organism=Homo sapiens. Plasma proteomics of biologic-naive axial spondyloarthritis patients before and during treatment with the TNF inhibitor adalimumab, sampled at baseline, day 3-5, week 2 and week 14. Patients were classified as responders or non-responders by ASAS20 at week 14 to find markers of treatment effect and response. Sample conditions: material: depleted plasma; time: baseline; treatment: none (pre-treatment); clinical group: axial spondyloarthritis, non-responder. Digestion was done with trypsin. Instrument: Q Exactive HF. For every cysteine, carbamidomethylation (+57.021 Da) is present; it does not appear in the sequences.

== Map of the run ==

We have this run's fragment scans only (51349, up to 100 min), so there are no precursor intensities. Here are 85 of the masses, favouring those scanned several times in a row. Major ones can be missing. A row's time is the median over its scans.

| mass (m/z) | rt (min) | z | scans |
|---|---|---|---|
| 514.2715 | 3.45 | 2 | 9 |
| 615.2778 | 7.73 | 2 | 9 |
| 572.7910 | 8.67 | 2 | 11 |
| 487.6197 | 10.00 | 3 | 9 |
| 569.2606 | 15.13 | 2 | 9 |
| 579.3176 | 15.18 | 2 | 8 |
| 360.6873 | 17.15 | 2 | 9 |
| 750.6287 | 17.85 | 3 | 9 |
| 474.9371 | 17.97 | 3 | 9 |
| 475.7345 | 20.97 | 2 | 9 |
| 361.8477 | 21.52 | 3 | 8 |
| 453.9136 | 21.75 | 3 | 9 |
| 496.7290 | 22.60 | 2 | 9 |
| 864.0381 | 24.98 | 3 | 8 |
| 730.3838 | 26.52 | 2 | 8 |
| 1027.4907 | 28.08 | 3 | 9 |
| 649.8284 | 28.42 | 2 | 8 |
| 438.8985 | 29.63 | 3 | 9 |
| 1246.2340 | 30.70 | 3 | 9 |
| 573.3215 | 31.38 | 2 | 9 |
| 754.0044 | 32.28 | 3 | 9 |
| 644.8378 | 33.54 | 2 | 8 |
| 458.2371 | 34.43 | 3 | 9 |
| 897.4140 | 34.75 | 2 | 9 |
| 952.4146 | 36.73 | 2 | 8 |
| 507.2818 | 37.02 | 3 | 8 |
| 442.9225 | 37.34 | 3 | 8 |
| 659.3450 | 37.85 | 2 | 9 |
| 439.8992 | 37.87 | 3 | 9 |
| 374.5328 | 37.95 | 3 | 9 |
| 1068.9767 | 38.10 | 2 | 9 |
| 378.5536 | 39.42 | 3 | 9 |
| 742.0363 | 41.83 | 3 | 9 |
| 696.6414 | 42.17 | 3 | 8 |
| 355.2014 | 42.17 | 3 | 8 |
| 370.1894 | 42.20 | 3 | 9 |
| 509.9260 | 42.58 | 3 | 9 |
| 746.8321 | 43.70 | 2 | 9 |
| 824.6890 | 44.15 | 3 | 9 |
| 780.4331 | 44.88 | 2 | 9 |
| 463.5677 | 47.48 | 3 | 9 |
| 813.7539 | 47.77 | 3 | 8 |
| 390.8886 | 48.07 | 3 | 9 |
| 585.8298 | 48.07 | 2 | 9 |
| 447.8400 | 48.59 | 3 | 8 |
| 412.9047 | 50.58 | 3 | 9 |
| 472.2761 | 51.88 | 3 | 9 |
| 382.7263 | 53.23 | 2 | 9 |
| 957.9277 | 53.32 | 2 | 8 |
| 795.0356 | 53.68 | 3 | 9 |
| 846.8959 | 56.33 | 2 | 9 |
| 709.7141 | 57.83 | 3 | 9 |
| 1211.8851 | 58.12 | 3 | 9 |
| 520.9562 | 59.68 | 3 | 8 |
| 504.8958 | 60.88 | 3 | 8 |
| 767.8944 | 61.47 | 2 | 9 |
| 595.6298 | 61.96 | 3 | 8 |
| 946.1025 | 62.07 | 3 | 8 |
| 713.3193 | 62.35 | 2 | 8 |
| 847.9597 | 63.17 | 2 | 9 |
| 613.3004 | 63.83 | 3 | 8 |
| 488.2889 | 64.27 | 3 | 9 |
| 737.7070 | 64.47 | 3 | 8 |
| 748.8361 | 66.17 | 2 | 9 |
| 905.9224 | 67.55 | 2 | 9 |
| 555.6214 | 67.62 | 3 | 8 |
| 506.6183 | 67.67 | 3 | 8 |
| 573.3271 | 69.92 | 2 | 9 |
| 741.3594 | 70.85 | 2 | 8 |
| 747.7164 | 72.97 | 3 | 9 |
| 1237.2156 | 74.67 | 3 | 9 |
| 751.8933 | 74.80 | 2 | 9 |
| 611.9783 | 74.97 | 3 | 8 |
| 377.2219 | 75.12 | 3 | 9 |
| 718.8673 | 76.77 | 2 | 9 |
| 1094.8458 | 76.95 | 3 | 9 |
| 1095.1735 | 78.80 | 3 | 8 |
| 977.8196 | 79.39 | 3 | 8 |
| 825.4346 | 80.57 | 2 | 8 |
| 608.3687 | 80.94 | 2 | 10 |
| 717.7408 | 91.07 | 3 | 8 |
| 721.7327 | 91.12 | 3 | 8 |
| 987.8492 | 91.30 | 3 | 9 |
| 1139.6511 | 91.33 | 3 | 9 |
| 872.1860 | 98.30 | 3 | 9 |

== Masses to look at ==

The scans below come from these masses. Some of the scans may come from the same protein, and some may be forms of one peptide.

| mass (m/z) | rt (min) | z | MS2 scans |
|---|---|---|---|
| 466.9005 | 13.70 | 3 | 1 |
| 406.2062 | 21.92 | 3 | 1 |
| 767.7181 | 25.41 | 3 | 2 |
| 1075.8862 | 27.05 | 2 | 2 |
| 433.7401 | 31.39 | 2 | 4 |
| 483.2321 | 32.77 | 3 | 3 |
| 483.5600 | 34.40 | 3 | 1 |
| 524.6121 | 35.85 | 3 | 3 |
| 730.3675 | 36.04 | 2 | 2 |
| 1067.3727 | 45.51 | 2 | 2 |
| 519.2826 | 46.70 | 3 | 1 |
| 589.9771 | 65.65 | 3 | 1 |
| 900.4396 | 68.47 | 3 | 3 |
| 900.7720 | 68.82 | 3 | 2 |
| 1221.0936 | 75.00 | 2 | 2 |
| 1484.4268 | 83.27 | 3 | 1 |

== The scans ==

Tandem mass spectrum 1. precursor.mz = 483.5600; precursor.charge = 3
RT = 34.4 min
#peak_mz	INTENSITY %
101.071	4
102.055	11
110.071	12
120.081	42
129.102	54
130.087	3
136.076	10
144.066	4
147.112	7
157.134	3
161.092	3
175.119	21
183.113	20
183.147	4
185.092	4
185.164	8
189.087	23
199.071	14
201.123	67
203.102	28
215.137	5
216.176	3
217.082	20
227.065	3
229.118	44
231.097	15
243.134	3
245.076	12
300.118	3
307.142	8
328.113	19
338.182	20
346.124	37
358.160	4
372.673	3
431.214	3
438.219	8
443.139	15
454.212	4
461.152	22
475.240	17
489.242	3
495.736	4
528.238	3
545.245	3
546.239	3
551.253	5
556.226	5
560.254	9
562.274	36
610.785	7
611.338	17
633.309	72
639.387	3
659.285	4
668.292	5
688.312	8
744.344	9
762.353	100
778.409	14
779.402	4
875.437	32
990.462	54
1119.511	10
Leading candidate: IDTQ[Deamidated]DIEASHYR
Assignment confidence: 0.99
Fragment ions:
102.055: imm(E)
110.071: imm(H)
136.076: imm(Y)
175.119: y1
189.087: int(DT-CO)
199.071: int(DT-H2O)
201.123: a2
203.102: int(TQ[Deamidated]-CO)
215.137: int(IE-CO)
217.082: int(DT)
229.118: b2
231.097: int(TQ[Deamidated])
243.134: int(IE)
245.076: int(Q[Deamidated]D)
328.113: int(DTQ[Deamidated]-H2O)
338.182: y2
346.124: int(DTQ[Deamidated])
358.160: int(Q[Deamidated]DI)
372.673: y6-H2O²⁺
438.219: y7²⁺
461.152: int(DTQ[Deamidated]D)
475.240: y3
495.736: y8²⁺
545.245: y4-NH3
551.253: y9-H2O²⁺
556.226: b5-H2O
560.254: y9²⁺
562.274: y4
610.785: y10²⁺
633.309: y5
659.285: y11-H2O²⁺
668.292: y11²⁺
744.344: y6-H2O
762.353: y6
875.437: y7
990.462: y8
1119.511: y9

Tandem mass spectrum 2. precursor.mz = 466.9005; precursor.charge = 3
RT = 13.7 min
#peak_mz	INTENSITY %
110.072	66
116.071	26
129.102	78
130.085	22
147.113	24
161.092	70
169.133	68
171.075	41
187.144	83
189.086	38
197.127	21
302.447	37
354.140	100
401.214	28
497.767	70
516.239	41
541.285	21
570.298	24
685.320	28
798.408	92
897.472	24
Leading candidate: TSESPVIDHQGTK
Assignment confidence: 0.99
Fragment ions:
110.072: imm(H)
116.071: y2-NH3²⁺
129.102: y1-H2O
130.085: y1-NH3
147.113: y1
161.092: a2
169.133: int(PV-CO)
171.075: b2-H2O
189.086: b2
197.127: int(PV)
497.767: y9²⁺
541.285: y10²⁺
570.298: y5
685.320: y6
798.408: y7
897.472: y8

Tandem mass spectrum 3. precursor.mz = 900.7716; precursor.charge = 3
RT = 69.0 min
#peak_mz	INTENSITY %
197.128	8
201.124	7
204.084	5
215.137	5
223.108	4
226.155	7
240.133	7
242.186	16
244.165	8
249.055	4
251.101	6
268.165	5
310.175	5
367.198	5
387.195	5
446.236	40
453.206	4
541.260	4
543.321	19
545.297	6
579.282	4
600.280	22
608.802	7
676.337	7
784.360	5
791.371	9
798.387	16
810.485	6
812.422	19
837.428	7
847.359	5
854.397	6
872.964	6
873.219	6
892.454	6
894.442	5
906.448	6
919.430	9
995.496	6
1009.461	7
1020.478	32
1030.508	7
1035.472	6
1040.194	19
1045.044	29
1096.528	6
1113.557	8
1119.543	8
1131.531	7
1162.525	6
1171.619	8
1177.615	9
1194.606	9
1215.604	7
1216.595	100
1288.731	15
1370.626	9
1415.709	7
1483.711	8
Leading candidate: EKFSDASYQSINIPVTQN[Deamidated]MVPSSR with an M+1 precursor
Assignment confidence: 0.90
Fragment ions:
197.128: int(PV)
201.124: int(SI)
223.108: int(SY-CO)
240.133: b2-H2O
251.101: int(SY)
446.236: y4
541.260: int(PVTQN[Deamidated])
545.297: y5
608.802: y11²⁺
676.337: y6
791.371: y7
894.442: p-H2O³⁺
919.430: y8
1020.478: y9
1119.543: y10
1216.595: y11
1370.626: b12
1483.711: b13

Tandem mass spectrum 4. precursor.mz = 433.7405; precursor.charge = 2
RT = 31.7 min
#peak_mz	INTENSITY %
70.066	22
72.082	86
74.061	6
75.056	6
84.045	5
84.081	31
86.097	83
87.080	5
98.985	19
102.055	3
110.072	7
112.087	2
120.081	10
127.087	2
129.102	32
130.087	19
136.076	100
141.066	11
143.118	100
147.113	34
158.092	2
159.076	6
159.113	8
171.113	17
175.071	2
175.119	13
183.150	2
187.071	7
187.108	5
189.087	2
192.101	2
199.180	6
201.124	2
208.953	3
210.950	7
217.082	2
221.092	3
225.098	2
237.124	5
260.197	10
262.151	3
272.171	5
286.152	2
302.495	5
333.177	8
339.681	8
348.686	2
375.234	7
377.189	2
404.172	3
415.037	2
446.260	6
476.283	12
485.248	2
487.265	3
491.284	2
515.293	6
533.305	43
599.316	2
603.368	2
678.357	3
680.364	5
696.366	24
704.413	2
Leading candidate: GIYGTISR
Assignment confidence: 0.99
Fragment ions:
74.061: imm(T)
86.097: imm(L/I)
112.087: imm(R-NH3)
136.076: imm(Y)
141.066: int(GT-H2O)
143.118: a2
158.092: y1-NH3
159.076: int(GT)
171.113: b2
175.119: y1
201.124: int(IS)
221.092: int(YG)
262.151: y2
339.681: y6-H2O²⁺
348.686: y6²⁺
375.234: y3
476.283: y4
515.293: y5-H2O
533.305: y5
678.357: y6-H2O
696.366: y6

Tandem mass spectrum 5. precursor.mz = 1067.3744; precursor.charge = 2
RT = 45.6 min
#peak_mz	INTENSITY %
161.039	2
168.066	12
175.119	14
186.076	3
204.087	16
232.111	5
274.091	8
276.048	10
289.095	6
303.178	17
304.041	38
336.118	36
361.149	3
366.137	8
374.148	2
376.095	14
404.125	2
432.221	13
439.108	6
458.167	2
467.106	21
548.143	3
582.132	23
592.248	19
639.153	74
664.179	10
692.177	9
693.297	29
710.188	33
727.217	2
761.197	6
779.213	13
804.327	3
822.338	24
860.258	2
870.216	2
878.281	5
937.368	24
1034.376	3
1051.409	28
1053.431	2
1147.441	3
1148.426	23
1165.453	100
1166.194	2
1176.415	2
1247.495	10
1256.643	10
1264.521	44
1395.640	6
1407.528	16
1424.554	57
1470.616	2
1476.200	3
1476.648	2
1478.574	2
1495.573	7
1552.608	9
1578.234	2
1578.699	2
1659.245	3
Leading candidate: no confident match

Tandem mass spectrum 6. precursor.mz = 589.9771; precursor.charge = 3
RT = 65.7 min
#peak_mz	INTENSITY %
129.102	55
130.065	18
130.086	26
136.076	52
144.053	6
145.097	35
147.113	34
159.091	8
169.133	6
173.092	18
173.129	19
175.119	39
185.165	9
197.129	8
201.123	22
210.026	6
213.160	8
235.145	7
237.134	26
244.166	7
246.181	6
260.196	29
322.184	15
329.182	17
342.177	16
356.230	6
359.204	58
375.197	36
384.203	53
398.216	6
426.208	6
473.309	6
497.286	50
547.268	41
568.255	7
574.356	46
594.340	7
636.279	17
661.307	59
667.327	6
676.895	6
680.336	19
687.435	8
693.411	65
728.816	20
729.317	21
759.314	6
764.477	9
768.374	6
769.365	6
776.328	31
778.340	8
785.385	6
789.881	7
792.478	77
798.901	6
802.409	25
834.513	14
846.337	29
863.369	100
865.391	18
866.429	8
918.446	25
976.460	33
Leading candidate: VHFLPVVISDNGMPSR
Assignment confidence: 0.99
Fragment ions:
169.133: int(PV-CO)
173.129: int(IS-CO)
175.119: y1
185.165: int(VI-CO)
197.129: int(PV)
201.123: int(IS)
213.160: int(VI)
237.134: b2
342.177: y3-NH3
359.204: y3
384.203: b3
398.216: int(HFL)
497.286: b4
547.268: y5
594.340: b5
661.307: y6
693.411: b6
759.314: y7-NH3
764.477: a7
776.328: y7
792.478: b7
846.337: y8-NH3
863.369: y8
976.460: y9

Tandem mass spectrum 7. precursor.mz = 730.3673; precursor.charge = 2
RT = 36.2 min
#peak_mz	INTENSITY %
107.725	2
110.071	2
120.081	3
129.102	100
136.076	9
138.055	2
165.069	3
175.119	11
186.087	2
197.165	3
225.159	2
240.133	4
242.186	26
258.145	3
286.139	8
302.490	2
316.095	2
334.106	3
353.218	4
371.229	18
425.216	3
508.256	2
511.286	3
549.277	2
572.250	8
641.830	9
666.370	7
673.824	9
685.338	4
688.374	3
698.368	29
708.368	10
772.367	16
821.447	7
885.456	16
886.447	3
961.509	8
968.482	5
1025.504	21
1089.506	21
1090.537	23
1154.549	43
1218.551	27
Leading candidate: LKEGM[Oxidation]LSIM[Oxidation]SYR
Assignment confidence: 0.99
Fragment ions:
136.076: imm(Y)
175.119: y1
225.159: b2-NH3
242.186: b2
316.095: int(EGM[Oxidation]-H2O)
334.106: int(EGM[Oxidation])
353.218: b3-H2O
371.229: b3
425.216: y3
511.286: b5-CH4SO
572.250: y4
641.830: y11-CH4SO²⁺
673.824: y11²⁺
685.338: y5
688.374: b6
698.368: p-CH4SO²⁺
708.368: y6-CH4SO
772.367: y6
821.447: y7-CH4SO
885.456: y7
968.482: y8-CH4SO
1025.504: y9-CH4SO
1089.506: y9
1154.549: y10-CH4SO
1218.551: y10

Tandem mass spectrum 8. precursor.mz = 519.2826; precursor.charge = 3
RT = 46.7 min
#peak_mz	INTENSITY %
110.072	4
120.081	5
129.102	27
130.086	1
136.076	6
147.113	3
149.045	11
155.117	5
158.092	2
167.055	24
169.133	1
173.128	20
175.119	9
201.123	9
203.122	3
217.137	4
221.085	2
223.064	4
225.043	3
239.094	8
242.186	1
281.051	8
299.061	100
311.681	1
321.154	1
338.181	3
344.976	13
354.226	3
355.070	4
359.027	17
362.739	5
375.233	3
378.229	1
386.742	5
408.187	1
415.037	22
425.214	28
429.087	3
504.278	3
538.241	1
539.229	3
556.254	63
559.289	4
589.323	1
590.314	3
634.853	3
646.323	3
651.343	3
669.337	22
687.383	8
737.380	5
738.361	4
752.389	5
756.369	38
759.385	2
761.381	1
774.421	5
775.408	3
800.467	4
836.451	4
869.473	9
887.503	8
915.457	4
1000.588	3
Leading candidate: KLKEGMLSIMSYR
Assignment confidence: 0.99
Fragment ions:
136.076: imm(Y)
158.092: y1-NH3
175.119: y1
242.186: b2
321.154: y2-NH3
338.181: y2
408.187: y3-NH3
425.214: y3
538.241: y4-H2O
539.229: y4-NH3
556.254: y4
669.337: y5
687.383: b6
738.361: y6-H2O
756.369: y6
800.467: b7
887.503: b8
1000.588: b9

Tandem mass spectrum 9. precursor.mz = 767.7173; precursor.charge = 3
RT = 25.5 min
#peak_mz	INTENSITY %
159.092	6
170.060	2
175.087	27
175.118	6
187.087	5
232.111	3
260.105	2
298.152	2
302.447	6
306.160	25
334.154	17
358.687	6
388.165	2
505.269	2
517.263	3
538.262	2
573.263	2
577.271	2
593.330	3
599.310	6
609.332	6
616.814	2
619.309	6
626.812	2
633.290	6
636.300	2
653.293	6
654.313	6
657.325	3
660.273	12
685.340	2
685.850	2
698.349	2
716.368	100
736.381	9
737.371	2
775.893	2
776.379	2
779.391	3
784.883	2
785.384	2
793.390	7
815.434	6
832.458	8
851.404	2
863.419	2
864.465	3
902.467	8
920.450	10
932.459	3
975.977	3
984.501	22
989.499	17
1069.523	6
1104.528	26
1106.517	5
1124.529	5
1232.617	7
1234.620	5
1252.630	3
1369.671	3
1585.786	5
Leading candidate: FWKDNLQHKDSSVPNTGTAR
Assignment confidence: 0.99
Fragment ions:
159.092: imm(W)
175.118: y1
306.160: a2
334.154: b2
358.687: y7²⁺
505.269: y5
577.271: b4
599.310: b9²⁺
616.814: y12²⁺
619.309: y6
685.340: y13²⁺
698.349: y7-H2O
716.368: y7
784.883: b13-NH3²⁺
785.384: b13-NH3²⁺+i
793.390: b13²⁺
815.434: y8
902.467: y9
920.450: y17²⁺
932.459: b7
975.977: y18-NH3²⁺
984.501: y18²⁺
989.499: y10
1069.523: b8
1104.528: y11
1232.617: y12
1369.671: y13
1585.786: b13

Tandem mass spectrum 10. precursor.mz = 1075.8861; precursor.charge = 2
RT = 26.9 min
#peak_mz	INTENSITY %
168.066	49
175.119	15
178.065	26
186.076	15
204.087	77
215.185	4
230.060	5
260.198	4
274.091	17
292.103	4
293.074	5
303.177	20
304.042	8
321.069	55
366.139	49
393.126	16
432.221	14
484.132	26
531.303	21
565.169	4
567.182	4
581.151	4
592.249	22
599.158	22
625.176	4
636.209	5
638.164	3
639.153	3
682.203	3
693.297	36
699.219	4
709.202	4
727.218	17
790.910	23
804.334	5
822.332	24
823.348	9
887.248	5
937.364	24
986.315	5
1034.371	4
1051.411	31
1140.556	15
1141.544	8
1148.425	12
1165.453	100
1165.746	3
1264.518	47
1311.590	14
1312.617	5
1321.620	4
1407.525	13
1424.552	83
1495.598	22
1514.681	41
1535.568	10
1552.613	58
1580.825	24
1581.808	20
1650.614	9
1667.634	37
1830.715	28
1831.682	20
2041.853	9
Leading candidate: CCYDGACVNNDETCEQR
Assignment confidence: 0.99
Fragment ions:
175.119: y1
293.074: a2
303.177: y2
321.069: b2
432.221: y3
484.132: b3
581.151: b4-H2O
592.249: y4
599.158: b4
638.164: b5-H2O
693.297: y5
699.219: a6
709.202: b6-H2O
727.218: b6
804.334: y6-H2O
822.332: y6
887.248: b7
937.364: y7
986.315: b8
1051.411: y8
1148.425: y9-NH3
1165.453: y9
1264.518: y10
1407.525: y11-NH3
1424.552: y11
1495.598: y12
1535.568: y13-NH3
1552.613: y13
1650.614: y14-NH3
1667.634: y14
1830.715: y15

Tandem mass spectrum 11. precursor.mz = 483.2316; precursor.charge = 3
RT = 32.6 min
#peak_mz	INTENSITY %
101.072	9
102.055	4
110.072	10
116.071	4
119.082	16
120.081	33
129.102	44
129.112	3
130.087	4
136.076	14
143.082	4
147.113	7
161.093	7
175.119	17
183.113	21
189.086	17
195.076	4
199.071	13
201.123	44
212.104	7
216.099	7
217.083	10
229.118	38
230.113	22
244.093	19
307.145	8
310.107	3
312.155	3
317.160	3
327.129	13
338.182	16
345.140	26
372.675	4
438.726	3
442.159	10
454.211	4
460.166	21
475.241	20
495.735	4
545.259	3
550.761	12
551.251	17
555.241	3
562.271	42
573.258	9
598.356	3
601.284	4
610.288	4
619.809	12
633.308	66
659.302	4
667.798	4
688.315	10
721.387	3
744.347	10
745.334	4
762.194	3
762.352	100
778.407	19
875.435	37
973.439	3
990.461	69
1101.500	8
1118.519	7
Compared with scan 1, the neutral mass is about 0.99 Da lighter. Recurring here: scan 1's y2, y3, y4, y5, y6, y7, y8 and y8²⁺. Shifted by that mass, divided by the ion's charge: that scan's y9 to 1118.519, y10²⁺ to 610.288, y11²⁺ to 667.798.
Leading candidate: IDTQDIEASHYR
Assignment confidence: 0.99
Fragment ions:
101.072: imm(Q)
102.055: imm(E)
110.072: imm(H)
129.112: imm(R)
136.076: imm(Y)
175.119: y1
189.086: int(DT-CO)
199.071: int(DT-H2O)
201.123: a2
212.104: int(TQ-H2O)
216.099: int(QD-CO)
217.083: int(DT)
229.118: b2
230.113: int(TQ)
244.093: int(QD)
312.155: b3-H2O
317.160: y5²⁺
327.129: int(DTQ-H2O)
338.182: y2
345.140: int(DTQ)
372.675: y6-H2O²⁺
460.166: int(DTQD)
475.241: y3
495.735: y8²⁺
545.259: a5
550.761: y9-H2O²⁺
551.251: y9-NH3²⁺
555.241: b5-H2O
562.271: y4
573.258: b5
601.284: y10-H2O²⁺
610.288: y10²⁺
633.308: y5
667.798: y11²⁺
744.347: y6-H2O
745.334: y6-NH3
762.352: y6
875.435: y7
973.439: b9
990.461: y8
1101.500: y9-NH3
1118.519: y9

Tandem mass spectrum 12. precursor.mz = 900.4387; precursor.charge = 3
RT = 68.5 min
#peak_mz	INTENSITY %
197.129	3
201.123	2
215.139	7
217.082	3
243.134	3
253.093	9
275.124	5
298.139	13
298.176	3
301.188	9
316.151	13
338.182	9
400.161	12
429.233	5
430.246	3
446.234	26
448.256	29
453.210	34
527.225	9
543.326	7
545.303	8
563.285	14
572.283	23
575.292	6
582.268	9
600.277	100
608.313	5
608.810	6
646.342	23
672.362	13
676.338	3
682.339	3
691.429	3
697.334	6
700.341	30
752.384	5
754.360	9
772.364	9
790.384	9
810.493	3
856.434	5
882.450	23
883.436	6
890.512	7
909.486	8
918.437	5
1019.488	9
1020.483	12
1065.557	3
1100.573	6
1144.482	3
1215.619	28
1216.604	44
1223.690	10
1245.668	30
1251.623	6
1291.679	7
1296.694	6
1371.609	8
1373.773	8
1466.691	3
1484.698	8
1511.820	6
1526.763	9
Leading candidate: EKFSDASYQ[Deamidated]SINIPVTQNMVPSSR
Assignment confidence: 0.70
Runners-up: EKFSDASYQSIN[Deamidated]IPVTQNMVPSSR (confidence 0.15); none of these (confidence 0.15)
Fragment ions, assuming the first:
446.234: y4
545.303: y5
608.313: y11²⁺
608.810: y11²⁺+i
676.338: y6
772.364: y7-H2O
790.384: y7
918.437: y8
1019.488: y9
1020.483: y9+i
1100.573: y10-H2O
1144.482: b10
1215.619: y11
1371.609: b12
1466.691: b13-H2O
1484.698: b13

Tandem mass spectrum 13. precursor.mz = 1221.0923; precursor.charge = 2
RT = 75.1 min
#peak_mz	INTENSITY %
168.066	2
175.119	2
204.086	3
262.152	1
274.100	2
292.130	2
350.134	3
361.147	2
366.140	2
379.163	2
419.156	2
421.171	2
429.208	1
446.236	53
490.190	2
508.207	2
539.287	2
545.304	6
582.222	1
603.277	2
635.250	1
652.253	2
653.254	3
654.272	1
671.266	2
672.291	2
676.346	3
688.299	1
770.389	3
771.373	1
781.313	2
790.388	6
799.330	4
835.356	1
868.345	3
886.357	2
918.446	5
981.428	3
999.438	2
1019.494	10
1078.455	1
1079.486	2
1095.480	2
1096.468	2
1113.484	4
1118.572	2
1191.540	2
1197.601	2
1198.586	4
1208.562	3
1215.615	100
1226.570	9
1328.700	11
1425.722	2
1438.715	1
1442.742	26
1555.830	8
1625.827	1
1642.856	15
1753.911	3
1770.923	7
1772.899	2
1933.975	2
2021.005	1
Leading candidate: FSDASYQSINIPVTQNMVPSSR
Assignment confidence: 0.99
Fragment ions:
175.119: y1
262.152: y2
292.130: int(YQ)
350.134: b3
379.163: int(SYQ)
421.171: b4
429.208: y4-NH3
446.236: y4
490.190: b5-H2O
508.207: b5
545.304: y5
653.254: b6-H2O
671.266: b6
676.346: y6
781.313: b7-H2O
790.388: y7
799.330: b7
868.345: b8-H2O
886.357: b8
918.446: y8
981.428: b9-H2O
999.438: b9
1019.494: y9
1095.480: b10-H2O
1113.484: b10
1118.572: y10
1197.601: y11-H2O
1198.586: y11-NH3
1208.562: b11-H2O
1215.615: y11
1226.570: b11
1328.700: y12
1425.722: y13-NH3
1442.742: y13
1555.830: y14
1625.827: y15-NH3
1642.856: y15
1770.923: y16
1933.975: y17
2021.005: y18

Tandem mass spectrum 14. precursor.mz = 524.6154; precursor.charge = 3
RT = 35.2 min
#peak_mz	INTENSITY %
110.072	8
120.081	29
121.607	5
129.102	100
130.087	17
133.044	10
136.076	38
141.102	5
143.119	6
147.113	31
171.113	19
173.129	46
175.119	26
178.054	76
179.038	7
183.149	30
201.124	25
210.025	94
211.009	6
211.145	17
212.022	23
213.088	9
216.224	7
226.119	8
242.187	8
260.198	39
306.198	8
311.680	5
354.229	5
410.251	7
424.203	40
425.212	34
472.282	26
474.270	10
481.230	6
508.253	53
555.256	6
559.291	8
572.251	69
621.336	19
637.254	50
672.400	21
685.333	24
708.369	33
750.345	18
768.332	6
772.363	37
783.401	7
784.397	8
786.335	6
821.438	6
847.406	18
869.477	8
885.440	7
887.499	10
Compared with scan 8, this peptide measures about 16.00 Da heavier. The peaks in common include scan 8's b2, b8, y1 and y3. Moved by the same mass: scan 8's y4 to 572.251, y5 to 685.333, y6 to 772.363.
Leading candidate: KLKEGMLSIM[Oxidation]SYR
Assignment confidence: 0.99
Fragment ions:
136.076: imm(Y)
175.119: y1
242.187: b2
425.212: y3
508.253: y4-CH4SO
572.251: y4
621.336: y5-CH4SO
685.333: y5
708.369: y6-CH4SO
772.363: y6
869.477: b8-H2O
885.440: y7
887.499: b8

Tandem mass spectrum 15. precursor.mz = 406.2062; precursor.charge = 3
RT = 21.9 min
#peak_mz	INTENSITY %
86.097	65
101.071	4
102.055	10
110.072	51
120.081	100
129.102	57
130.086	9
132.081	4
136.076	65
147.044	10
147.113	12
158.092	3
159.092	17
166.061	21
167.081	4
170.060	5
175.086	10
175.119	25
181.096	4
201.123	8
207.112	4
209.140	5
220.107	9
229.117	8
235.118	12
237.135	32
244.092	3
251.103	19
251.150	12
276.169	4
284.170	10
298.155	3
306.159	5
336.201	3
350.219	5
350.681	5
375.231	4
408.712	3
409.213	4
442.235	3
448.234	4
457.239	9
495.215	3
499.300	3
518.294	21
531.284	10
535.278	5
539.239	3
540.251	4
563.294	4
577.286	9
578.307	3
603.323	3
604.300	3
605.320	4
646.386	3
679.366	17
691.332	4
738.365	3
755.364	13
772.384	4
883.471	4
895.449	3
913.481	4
Leading candidate: FWKDNLQ[Deamidated]HK
Assignment confidence: 0.85
Runners-up: none of these (confidence 0.15)
Fragment ions:
86.097: imm(L/I)
110.072: imm(H)
120.081: imm(F)
129.102: y1-H2O
130.086: y1-NH3
147.113: y1
159.092: imm(W)
207.112: y3²⁺
284.170: y2
306.159: a2
442.235: y7²⁺
535.278: y8²⁺
577.286: b4
691.332: b5
755.364: y6
883.471: y7

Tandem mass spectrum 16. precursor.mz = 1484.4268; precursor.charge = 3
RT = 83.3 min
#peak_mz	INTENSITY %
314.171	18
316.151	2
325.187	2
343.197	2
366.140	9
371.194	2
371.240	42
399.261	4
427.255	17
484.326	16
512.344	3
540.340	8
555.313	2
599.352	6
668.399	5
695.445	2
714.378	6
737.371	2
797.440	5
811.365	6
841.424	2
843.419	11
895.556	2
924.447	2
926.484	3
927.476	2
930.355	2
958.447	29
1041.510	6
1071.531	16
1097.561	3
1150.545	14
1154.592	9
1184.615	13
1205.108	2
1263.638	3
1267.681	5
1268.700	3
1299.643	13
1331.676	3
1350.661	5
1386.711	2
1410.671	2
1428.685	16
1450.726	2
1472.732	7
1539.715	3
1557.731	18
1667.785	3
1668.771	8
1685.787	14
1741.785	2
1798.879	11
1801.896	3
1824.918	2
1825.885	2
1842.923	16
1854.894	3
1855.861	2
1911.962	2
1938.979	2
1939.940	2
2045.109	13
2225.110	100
Leading candidate: LQ[Deamidated]ISRDLEDETLWVEERLPLAQSADYGTNLQTVQLFMK
Assignment confidence: 0.55
Runners-up: none of these (confidence 0.45)
Fragment ions:
325.187: int(LQT-H2O)
343.197: int(LQT)
599.352: b5
714.378: b6
841.424: b14-H2O²⁺
1071.531: b9
1798.879: y16-NH3
1939.940: b16-H2O
2225.110: y20

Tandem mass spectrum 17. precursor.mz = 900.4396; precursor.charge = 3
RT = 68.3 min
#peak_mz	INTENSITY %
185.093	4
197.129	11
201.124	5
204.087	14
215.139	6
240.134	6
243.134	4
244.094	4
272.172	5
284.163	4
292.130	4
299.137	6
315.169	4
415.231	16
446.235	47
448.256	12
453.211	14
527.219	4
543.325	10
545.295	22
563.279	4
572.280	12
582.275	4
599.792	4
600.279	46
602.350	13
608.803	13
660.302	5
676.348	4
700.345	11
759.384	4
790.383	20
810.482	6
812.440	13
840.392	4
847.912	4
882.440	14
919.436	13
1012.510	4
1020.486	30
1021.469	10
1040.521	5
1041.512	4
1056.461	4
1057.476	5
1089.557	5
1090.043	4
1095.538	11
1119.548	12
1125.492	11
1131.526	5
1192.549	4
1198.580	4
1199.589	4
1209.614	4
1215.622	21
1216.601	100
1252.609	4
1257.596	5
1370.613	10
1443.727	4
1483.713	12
Compared with scan 13, the neutral mass is about 258.13 Da heavier. Recurring here: that scan's y4, y5, y6 and y7.
Leading candidate: EKFSDASYQSINIPVTQ[Deamidated]NMVPSSR
Assignment confidence: 0.90
Fragment ions:
185.093: int(PS)
197.129: int(PV)
201.124: int(SI)
240.134: b2-H2O
244.094: int(Q[Deamidated]N)
284.163: int(VPS)
292.130: int(YQ)
315.169: int(SIN)
446.235: y4
545.295: y5
599.792: y11-H2O²⁺
600.279: y11-NH3²⁺
608.803: y11²⁺
660.302: b6-H2O
676.348: y6
790.383: y7
882.440: b16-NH3²⁺
919.436: y8
1020.486: y9
1056.461: b9
1095.538: y20-H2O²⁺
1119.548: y10
1125.492: b10-H2O
1198.580: y11-H2O
1199.589: y11-NH3
1216.601: y11
1370.613: b12
1443.727: y13
1483.713: b13

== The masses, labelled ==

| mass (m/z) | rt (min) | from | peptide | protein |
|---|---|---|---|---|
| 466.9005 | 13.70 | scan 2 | TSESPVIDHQGTK | C5 |
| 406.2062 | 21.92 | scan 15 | FWKDNLQ[Deamidated]HK | C5 |
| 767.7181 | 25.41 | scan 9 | FWKDNLQHKDSSVPNTGTAR | C5 |
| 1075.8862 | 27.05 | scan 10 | CCYDGACVNNDETCEQR | C5 |
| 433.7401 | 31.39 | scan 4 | GIYGTISR | C5 |
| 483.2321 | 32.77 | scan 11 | IDTQDIEASHYR | C5 |
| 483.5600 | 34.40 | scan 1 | IDTQ[Deamidated]DIEASHYR | C5 |
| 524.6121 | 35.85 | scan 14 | KLKEGMLSIM[Oxidation]SYR | C5 |
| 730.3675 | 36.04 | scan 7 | LKEGM[Oxidation]LSIM[Oxidation]SYR | C5 |
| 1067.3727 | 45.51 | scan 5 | not assigned | - |
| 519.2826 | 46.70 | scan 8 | KLKEGMLSIMSYR | C5 |
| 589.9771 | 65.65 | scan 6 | VHFLPVVISDNGMPSR | CDH5 |
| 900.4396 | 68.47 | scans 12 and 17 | EKFSDASYQSINIPVTQ[Deamidated]NMVPSSR | C5 |
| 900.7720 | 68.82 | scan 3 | EKFSDASYQSINIPVTQN[Deamidated]MVPSSR with an M+1 precursor | C5 |
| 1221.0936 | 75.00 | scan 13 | FSDASYQSINIPVTQNMVPSSR | C5 |
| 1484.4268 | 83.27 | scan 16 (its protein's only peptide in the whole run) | LQ[Deamidated]ISRDLEDETLWVEERLPLAQSADYGTNLQTVQLFMK (uncertain) | SPTB, if the peptide is right (rests on one peptide) |

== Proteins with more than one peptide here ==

- Scans 1, 2, 3, 4, 7, 8, 9, 10, 11, 13, 14, 15 and 17: 10 peptides of Complement C5 (C5, P01031). These scans cover residues 516-539, 698-714, 867-879, 948-955, 1048-1060, 1227-1246 and 1381-1392 of its 1676 residues. Scan 12 may belong here too.